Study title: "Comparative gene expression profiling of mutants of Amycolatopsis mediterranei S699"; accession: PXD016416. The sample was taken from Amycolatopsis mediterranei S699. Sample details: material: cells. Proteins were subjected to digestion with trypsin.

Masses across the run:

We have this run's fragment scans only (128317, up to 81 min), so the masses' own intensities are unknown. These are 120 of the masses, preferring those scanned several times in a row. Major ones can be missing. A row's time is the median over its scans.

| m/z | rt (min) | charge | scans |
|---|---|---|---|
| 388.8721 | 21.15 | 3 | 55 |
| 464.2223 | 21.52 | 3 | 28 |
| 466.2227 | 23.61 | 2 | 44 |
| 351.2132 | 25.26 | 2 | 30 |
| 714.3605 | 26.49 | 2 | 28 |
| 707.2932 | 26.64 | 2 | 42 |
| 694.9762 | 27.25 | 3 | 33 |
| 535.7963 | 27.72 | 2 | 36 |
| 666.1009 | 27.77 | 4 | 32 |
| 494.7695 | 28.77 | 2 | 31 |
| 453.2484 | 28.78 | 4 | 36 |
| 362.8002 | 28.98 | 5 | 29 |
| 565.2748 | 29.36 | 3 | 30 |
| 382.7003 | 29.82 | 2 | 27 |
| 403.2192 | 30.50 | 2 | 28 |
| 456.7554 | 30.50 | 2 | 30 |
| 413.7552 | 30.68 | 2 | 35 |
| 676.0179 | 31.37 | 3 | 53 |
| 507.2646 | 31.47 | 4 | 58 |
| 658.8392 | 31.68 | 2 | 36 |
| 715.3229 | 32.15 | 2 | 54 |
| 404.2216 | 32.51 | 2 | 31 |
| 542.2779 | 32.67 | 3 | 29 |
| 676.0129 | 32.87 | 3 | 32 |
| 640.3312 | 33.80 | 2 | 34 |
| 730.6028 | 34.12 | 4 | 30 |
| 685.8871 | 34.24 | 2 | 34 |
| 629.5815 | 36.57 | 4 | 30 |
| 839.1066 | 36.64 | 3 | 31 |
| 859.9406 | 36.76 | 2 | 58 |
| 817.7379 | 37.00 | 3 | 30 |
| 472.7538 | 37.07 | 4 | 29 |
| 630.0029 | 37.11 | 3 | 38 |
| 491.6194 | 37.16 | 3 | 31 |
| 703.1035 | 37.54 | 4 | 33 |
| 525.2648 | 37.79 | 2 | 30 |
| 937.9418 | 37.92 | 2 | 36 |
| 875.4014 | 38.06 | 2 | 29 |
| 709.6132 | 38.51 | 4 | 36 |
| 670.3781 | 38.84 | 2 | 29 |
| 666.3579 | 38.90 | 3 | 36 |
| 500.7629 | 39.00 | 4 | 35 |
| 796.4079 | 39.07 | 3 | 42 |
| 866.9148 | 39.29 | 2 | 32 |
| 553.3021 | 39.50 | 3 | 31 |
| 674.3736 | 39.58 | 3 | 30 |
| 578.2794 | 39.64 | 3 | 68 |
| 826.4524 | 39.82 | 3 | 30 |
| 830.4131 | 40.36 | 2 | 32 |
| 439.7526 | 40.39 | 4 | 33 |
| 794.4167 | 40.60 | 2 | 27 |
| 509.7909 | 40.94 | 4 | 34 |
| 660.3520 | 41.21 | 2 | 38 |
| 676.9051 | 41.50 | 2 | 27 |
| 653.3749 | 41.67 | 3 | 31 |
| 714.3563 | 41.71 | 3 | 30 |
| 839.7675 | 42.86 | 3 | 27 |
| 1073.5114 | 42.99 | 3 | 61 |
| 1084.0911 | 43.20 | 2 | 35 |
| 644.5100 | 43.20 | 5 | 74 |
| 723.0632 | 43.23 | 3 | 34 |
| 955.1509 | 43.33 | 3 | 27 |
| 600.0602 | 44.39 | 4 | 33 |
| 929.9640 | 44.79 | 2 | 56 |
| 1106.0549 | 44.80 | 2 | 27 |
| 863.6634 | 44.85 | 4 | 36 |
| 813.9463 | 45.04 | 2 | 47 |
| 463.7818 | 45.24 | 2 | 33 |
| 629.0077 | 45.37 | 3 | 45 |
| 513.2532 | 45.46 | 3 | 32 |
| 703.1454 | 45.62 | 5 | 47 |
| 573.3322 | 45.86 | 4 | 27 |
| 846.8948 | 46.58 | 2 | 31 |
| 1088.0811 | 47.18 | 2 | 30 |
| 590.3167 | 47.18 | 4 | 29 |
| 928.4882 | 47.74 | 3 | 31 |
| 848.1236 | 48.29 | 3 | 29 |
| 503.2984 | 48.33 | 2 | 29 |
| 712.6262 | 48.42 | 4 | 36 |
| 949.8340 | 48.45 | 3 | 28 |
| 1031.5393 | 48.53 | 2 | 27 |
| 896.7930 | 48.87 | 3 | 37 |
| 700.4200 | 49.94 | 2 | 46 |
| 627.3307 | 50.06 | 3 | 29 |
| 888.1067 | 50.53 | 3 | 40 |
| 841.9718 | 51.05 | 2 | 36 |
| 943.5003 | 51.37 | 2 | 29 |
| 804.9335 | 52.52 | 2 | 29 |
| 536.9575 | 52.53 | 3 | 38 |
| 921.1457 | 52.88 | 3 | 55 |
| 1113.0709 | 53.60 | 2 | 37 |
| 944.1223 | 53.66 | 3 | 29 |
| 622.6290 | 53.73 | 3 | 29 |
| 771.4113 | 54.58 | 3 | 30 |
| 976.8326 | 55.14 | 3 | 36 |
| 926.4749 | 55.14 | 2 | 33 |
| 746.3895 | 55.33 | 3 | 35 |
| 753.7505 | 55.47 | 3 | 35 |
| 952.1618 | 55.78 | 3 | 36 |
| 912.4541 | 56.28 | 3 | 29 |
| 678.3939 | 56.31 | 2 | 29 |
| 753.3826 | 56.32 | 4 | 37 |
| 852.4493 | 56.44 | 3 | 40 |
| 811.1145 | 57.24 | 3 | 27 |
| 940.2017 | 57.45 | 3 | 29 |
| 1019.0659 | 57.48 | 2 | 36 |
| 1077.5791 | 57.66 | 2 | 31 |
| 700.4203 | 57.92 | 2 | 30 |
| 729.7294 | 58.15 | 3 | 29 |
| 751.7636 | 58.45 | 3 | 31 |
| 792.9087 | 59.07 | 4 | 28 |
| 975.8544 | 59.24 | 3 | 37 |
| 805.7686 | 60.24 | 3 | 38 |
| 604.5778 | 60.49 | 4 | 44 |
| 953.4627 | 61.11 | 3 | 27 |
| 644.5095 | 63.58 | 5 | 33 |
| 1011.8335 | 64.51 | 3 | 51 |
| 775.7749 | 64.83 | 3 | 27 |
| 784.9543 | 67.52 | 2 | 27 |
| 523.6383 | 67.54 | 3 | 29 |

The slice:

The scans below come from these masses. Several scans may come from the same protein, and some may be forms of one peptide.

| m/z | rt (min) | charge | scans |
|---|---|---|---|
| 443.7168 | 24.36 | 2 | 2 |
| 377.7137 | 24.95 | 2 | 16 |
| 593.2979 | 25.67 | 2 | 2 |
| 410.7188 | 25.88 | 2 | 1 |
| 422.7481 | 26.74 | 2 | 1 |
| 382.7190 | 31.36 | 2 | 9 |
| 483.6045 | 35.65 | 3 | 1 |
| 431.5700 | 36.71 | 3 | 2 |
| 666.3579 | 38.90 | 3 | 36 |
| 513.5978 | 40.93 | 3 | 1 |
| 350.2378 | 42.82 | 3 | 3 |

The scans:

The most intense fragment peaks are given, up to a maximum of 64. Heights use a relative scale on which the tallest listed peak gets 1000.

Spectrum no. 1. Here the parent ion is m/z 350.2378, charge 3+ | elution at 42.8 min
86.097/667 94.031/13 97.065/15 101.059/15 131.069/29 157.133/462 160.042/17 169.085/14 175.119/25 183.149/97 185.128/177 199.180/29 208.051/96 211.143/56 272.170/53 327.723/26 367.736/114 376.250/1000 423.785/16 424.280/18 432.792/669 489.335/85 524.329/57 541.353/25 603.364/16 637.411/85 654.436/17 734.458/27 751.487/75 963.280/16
Ranked matches:
1. ALLPLLRPR (99%)
Source protein: Pyruvate dehydrogenase (RAM_23065, A0A9R0U9W6)
Fragment assignments:
  175.119 y1
  272.170 y2
  541.353 y4
  654.436 y5
  327.723 y5++
  751.487 y6
  376.250 y6++
  432.792 y7++
  489.335 y8++
  185.128 b2
  524.329 y4-NH3
  637.411 y5-NH3
  734.458 y6-NH3
  367.736 y6-NH3++
  424.280 y7-NH3++
  157.133 a2
  183.149 internal LP-CO
  211.143 internal LP
  86.097 imm L/I

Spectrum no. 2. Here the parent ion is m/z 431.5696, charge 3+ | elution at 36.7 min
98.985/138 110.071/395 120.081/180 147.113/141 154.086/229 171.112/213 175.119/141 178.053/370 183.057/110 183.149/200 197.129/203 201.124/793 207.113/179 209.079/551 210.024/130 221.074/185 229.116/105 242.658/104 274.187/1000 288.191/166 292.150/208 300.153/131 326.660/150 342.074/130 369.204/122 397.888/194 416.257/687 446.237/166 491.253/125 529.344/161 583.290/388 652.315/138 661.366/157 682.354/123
Ranked matches:
1. TPLDLAVHGDVR (99%)
Source protein: Pyruvate dehydrogenase (RAM_23065, A0A9R0U9W6)
Fragment assignments:
  175.119 y1
  274.187 y2
  446.237 y4
  583.290 y5
  292.150 y5++
  682.354 y6
  491.253 y9++
  397.888 y11+++
  171.112 a2
  300.153 internal DLA
  110.071 imm H

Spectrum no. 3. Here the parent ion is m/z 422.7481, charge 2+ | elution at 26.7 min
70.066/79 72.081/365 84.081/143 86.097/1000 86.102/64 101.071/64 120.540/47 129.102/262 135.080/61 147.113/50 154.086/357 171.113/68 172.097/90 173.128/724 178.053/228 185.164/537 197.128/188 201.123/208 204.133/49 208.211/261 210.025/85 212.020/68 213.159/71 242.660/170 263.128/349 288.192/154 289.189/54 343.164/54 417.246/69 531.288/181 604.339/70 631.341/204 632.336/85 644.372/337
Ranked matches:
1. TVLNGGVGK (99%)
Source protein: Pyruvate dehydrogenase (RAM_23065, A0A9R0U9W6)
Fragment assignments:
  147.113 y1
  204.133 y2
  417.246 y5
  531.288 y6
  644.372 y7
  201.123 b2
  129.102 y1-H2O
  173.128 a2
  185.164 internal VL-CO
  213.159 internal VL
  72.081 imm V
  84.081 imm K-NH3
  86.097 imm L/I

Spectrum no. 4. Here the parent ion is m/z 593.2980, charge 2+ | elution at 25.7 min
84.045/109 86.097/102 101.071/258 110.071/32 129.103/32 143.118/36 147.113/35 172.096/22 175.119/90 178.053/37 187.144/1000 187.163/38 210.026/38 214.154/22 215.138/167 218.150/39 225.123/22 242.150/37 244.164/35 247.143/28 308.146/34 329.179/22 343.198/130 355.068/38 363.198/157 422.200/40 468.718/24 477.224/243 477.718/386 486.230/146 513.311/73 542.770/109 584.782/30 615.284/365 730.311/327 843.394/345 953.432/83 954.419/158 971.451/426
Ranked matches:
1. TIQLDHDTSR (99%)
Source protein: Pyruvate dehydrogenase (RAM_23065, A0A9R0U9W6)
Fragment assignments:
  175.119 y1
  363.198 y3
  615.284 y5
  308.146 y5++
  730.311 y6
  843.394 y7
  422.200 y7++
  971.451 y8
  486.230 y8++
  542.770 y9++
  215.138 b2
  343.198 b3
  954.419 y8-NH3
  477.224 y8-H2O++
  477.718 y8-NH3++
  187.144 a2
  584.782 p-NH3++
  214.154 internal IQ-CO
  242.150 internal IQ
  84.045 imm Q-NH3
  86.097 imm L/I
  101.071 imm Q
  110.071 imm H

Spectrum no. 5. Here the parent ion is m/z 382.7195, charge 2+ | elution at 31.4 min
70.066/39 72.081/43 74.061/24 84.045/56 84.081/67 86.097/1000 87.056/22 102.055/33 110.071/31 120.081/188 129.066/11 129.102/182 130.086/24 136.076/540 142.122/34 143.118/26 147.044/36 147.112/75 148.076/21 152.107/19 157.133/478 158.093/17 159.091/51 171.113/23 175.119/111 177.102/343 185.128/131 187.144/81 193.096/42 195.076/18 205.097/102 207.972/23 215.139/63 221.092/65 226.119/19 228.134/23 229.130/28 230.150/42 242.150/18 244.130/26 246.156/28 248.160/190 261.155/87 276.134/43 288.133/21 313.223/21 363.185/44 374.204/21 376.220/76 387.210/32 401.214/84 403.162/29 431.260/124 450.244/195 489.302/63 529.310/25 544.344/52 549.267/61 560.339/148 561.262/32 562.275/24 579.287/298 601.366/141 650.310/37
Ranked matches:
1. GFALGATK (80%)
2. YGIGLNK (5%)
More than one sequence is compatible with the scan.
Source protein: Pyruvate dehydrogenase (RAM_23065, A0A9R0U9W6), if the peptide is right
Fragment assignments (best match):
  147.112 y1
  248.160 y2
  376.220 y4
  489.302 y5
  560.339 y6
  205.097 b2
  276.134 b3
  129.102 y1-H2O
  130.086 y1-NH3
  230.150 y2-H2O
  177.102 a2
  374.204 p-NH3++
  242.150 internal ALG
  74.061 imm T
  84.081 imm K-NH3
  86.097 imm L/I
  120.081 imm F

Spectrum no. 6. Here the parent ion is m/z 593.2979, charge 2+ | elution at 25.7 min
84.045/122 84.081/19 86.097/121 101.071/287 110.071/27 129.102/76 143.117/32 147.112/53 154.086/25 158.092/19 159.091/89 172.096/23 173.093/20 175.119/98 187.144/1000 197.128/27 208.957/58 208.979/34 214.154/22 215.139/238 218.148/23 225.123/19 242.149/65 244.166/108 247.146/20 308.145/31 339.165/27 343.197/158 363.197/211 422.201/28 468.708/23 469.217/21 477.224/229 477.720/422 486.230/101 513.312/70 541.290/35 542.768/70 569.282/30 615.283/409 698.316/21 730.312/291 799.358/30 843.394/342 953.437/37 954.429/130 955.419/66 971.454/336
The same precursor as scan 4 and at about the same time. Shared peaks include that scan's y5, y5++, y6, y7, y7++, y8, y8++ and y9++.
Ranked matches:
1. TIQLDHDTSR (99%)
Source protein: Pyruvate dehydrogenase (RAM_23065, A0A9R0U9W6)
Fragment assignments:
  175.119 y1
  363.197 y3
  615.283 y5
  308.145 y5++
  730.312 y6
  843.394 y7
  422.201 y7++
  971.454 y8
  486.230 y8++
  542.768 y9++
  215.139 b2
  343.197 b3
  158.092 y1-NH3
  953.437 y8-H2O
  954.429 y8-NH3
  477.224 y8-H2O++
  477.720 y8-NH3++
  197.128 b2-H2O
  187.144 a2
  214.154 internal IQ-CO
  242.149 internal IQ
  84.045 imm Q-NH3
  86.097 imm L/I
  101.071 imm Q
  110.071 imm H

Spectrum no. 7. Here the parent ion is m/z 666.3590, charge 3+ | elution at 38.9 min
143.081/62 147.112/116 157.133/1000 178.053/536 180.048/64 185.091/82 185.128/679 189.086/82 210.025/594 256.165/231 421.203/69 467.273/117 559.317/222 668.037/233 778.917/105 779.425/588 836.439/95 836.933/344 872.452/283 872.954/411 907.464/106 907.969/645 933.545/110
Ranked matches: unknown

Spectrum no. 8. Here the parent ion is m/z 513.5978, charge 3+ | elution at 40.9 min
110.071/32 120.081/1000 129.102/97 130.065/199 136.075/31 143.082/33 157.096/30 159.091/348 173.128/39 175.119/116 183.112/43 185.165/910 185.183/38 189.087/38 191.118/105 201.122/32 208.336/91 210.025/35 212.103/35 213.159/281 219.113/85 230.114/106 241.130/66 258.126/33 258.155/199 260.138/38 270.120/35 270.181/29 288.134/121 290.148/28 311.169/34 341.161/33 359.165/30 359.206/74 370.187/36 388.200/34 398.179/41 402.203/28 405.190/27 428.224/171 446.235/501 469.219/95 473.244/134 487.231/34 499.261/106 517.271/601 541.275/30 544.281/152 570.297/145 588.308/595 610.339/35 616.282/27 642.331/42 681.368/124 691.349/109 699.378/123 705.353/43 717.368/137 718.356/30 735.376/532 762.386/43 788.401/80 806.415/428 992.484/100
Ranked matches: unassigned

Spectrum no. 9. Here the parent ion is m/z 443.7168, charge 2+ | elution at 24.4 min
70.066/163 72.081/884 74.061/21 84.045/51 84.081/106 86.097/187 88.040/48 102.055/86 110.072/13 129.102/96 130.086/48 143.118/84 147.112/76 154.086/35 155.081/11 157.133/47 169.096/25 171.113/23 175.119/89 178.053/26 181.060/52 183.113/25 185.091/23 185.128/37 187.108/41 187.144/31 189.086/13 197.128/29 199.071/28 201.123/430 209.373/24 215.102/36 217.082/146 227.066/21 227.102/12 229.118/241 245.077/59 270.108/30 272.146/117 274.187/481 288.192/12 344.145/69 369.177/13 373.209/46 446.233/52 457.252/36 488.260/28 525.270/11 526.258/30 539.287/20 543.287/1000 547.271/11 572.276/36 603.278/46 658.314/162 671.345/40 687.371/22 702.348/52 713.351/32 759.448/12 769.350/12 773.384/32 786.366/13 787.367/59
Ranked matches:
1. VEDPGDVR (99%)
Source protein: Pyruvate dehydrogenase (RAM_23065, A0A9R0U9W6)
Fragment assignments:
  175.119 y1
  274.187 y2
  446.233 y4
  543.287 y5
  272.146 y5++
  658.314 y6
  229.118 b2
  344.145 b3
  526.258 y5-NH3
  769.350 y7-H2O
  201.123 a2
  155.081 internal PG
  187.108 internal DV-CO
  215.102 internal DV
  217.082 internal ED-CO
  227.066 internal ED-H2O
  245.077 internal ED
  270.108 internal DPG
  369.177 internal PGDV
  70.066 imm P
  72.081 imm V
  84.045 imm E-H2O
  88.040 imm D
  102.055 imm E

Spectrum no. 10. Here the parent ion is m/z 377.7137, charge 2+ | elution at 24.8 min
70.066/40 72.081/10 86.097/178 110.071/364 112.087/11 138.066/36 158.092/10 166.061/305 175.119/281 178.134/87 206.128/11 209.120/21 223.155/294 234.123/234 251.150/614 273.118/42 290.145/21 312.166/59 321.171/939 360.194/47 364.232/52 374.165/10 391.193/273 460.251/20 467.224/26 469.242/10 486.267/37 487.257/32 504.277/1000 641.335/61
Ranked matches:
1. LHGGAATK (30%)
Source protein: NDP-hexose 23-dehydratase (RAM_27540, A0A9R0P0E0), if the peptide is right
Fragment assignments:
  504.277 y6
  641.335 y7
  321.171 y7++
  251.150 b2
  486.267 y6-H2O
  487.257 y6-NH3
  312.166 y7-H2O++
  223.155 a2
  86.097 imm L/I
  110.071 imm H

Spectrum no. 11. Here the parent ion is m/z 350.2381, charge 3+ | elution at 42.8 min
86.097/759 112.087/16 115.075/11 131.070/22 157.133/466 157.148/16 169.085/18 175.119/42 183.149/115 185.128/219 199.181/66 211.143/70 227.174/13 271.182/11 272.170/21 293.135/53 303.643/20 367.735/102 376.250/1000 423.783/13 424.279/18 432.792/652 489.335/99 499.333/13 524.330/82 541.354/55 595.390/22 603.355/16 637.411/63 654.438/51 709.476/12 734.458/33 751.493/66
The same precursor as scan 1 and at about the same time. Shared peaks include scan 1's y1, y2, y4, y5, y6, y6++, y7++ and y8++.
Ranked matches:
1. ALLPLLRPR (99%)
Source protein: Pyruvate dehydrogenase (RAM_23065, A0A9R0U9W6)
Fragment assignments:
  175.119 y1
  272.170 y2
  541.354 y4
  271.182 y4++
  654.438 y5
  751.493 y6
  376.250 y6++
  432.792 y7++
  489.335 y8++
  185.128 b2
  524.330 y4-NH3
  637.411 y5-NH3
  367.735 y6-NH3++
  424.279 y7-NH3++
  157.133 a2
  183.149 internal LP-CO
  199.181 internal LL-CO
  211.143 internal LP
  227.174 internal LL
  86.097 imm L/I
  112.087 imm R-NH3

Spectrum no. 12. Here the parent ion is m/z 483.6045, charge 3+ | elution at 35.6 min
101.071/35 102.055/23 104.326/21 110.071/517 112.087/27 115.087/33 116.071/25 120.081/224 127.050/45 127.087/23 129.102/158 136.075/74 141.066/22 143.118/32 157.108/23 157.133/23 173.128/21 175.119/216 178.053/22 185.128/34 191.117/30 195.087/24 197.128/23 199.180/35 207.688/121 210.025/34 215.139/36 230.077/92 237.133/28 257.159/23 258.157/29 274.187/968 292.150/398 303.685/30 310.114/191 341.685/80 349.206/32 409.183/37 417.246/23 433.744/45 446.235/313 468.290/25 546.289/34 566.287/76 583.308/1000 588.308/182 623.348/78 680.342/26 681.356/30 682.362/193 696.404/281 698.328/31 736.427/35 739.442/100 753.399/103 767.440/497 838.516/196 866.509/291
Compared with scan 2, this peptide measures about 156.10 Da heavier. The peaks in common include that scan's y1, y2, y4, y5++ and y6.
Ranked matches:
1. RTPLDLAVHGDVR (99%)
Source protein: Pyruvate dehydrogenase (RAM_23065, A0A9R0U9W6)
Fragment assignments:
  175.119 y1
  274.187 y2
  446.235 y4
  292.150 y5++
  682.362 y6
  341.685 y6++
  753.399 y7
  433.744 y8++
  258.157 b2
  468.290 b4
  696.404 b6
  767.440 b7
  866.509 b8
  588.308 b11++
  157.108 y1-H2O
  257.159 y2-NH3
  566.287 b5-NH3
  739.442 a7
  838.516 a8
  157.133 internal LA-CO
  185.128 internal LA
  195.087 internal HG
  237.133 internal VH
  310.114 internal HGD
  409.183 internal VHGD
  110.071 imm H
  112.087 imm R-NH3

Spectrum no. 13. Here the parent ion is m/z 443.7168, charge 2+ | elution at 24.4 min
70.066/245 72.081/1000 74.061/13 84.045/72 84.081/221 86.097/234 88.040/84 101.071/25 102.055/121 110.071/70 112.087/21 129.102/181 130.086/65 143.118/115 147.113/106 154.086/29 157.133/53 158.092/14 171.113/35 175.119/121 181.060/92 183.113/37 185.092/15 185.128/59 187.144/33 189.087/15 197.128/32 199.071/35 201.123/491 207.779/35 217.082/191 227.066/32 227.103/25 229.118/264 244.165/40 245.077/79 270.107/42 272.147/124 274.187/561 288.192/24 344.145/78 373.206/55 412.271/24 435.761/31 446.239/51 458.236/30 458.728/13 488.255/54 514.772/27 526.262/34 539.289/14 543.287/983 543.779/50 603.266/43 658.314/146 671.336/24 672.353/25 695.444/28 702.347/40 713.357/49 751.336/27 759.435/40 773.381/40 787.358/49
The same precursor as scan 9 and at about the same time. The peaks in common include scan 9's b2, b3, y1, y2, y4, y5, y5++ and y6.
Ranked matches:
1. VEDPGDVR (99%)
Source protein: Pyruvate dehydrogenase (RAM_23065, A0A9R0U9W6)
Fragment assignments:
  175.119 y1
  274.187 y2
  446.239 y4
  543.287 y5
  272.147 y5++
  658.314 y6
  787.358 y7
  229.118 b2
  344.145 b3
  158.092 y1-NH3
  526.262 y5-NH3
  201.123 a2
  217.082 internal ED-CO
  227.066 internal ED-H2O
  245.077 internal ED
  270.107 internal DPG
  70.066 imm P
  72.081 imm V
  84.045 imm E-H2O
  88.040 imm D
  102.055 imm E
  112.087 imm R-NH3

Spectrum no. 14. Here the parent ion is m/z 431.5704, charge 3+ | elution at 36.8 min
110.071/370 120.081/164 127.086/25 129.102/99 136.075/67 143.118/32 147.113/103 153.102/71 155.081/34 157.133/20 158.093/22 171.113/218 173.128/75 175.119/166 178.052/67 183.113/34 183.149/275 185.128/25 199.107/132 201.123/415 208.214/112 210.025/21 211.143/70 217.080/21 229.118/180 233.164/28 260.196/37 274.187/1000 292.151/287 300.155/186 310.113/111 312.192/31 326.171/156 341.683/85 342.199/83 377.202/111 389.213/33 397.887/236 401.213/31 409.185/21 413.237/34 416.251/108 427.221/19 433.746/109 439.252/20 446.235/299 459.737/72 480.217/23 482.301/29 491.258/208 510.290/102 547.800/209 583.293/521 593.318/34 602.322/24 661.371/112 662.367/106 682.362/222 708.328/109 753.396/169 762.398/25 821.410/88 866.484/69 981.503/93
Same precursor as scan 2 and at about the same time. Recurring here: that scan's y1, y2, y4, y5, y5++, y6, y9++ and y11+++.
Ranked matches:
1. TPLDLAVHGDVR (99%)
Source protein: Pyruvate dehydrogenase (RAM_23065, A0A9R0U9W6)
Fragment assignments:
  175.119 y1
  274.187 y2
  389.213 y3
  446.235 y4
  583.293 y5
  292.151 y5++
  682.362 y6
  341.683 y6++
  753.396 y7
  377.202 y7++
  866.484 y8
  433.746 y8++
  981.503 y9
  491.258 y9++
  547.800 y10++
  397.887 y11+++
  199.107 b2
  312.192 b3
  427.221 b4
  158.093 y1-NH3
  171.113 a2
  157.133 internal LA-CO
  183.149 internal PL-CO
  185.128 internal LA
  201.123 internal LD-CO
  211.143 internal PL
  229.118 internal LD
  300.155 internal DLA
  310.113 internal HGD
  326.171 internal PLD
  342.199 internal LDL
  409.185 internal VHGD
  413.237 internal LDLA
  439.252 internal PLDL
  510.290 internal PLDLA
  110.071 imm H

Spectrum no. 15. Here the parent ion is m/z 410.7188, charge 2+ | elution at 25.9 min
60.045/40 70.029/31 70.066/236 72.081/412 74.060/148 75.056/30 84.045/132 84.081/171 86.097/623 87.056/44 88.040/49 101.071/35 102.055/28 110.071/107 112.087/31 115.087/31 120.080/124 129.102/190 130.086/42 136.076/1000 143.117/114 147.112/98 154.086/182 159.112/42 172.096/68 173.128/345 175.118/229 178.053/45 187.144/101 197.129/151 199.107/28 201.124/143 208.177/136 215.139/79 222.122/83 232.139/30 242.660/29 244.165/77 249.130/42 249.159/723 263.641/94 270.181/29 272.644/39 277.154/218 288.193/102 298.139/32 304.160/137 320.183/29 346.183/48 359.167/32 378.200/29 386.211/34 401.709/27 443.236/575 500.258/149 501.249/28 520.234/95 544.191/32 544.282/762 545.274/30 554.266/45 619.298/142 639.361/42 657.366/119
Ranked matches:
1. YLTPNGR (99%)
Source protein: Pyruvate dehydrogenase (RAM_23065, A0A9R0U9W6)
Fragment assignments:
  175.118 y1
  232.139 y2
  346.183 y3
  443.236 y4
  222.122 y4++
  544.282 y5
  272.644 y5++
  657.366 y6
  277.154 b2
  378.200 b3
  263.641 y5-H2O++
  639.361 y6-H2O
  320.183 y6-H2O++
  249.159 a2
  401.709 p-H2O++
  187.144 internal LT-CO
  197.129 internal LT-H2O
  199.107 internal TP
  215.139 internal LT
  70.066 imm P
  74.060 imm T
  86.097 imm L/I
  87.056 imm N
  112.087 imm R-NH3
  136.076 imm Y

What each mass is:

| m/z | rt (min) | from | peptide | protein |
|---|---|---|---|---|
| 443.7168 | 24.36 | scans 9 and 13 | VEDPGDVR | Pyruvate dehydrogenase (A0A9R0U9W6) |
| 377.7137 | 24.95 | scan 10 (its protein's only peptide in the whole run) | LHGGAATK (only a guess) | NDP-hexose 23-dehydratase (A0A9R0P0E0), if the peptide is right (rests on one peptide) |
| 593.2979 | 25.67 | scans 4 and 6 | TIQLDHDTSR | Pyruvate dehydrogenase (A0A9R0U9W6) |
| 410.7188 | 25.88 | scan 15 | YLTPNGR | Pyruvate dehydrogenase (A0A9R0U9W6) |
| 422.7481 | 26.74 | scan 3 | TVLNGGVGK | Pyruvate dehydrogenase (A0A9R0U9W6) |
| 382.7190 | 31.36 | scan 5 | GFALGATK (uncertain) | Pyruvate dehydrogenase (A0A9R0U9W6), if the peptide is right |
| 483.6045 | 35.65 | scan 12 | RTPLDLAVHGDVR | Pyruvate dehydrogenase (A0A9R0U9W6) |
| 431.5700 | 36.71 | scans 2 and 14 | TPLDLAVHGDVR | Pyruvate dehydrogenase (A0A9R0U9W6) |
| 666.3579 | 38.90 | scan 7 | unlabelled | - |
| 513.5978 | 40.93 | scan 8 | unlabelled | - |
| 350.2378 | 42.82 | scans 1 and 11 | ALLPLLRPR | Pyruvate dehydrogenase (A0A9R0U9W6) |

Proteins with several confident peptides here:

- Scans 1, 2, 3, 4, 6, 9, 11, 12, 13, 14 and 15: 7 peptides of Pyruvate dehydrogenase (RAM_23065, A0A9R0U9W6). These scans cover residues 283-292, 296-308, 313-321, 388-394, 499-506 and 551-559 of its 574 residues. Scan 5 may belong here too.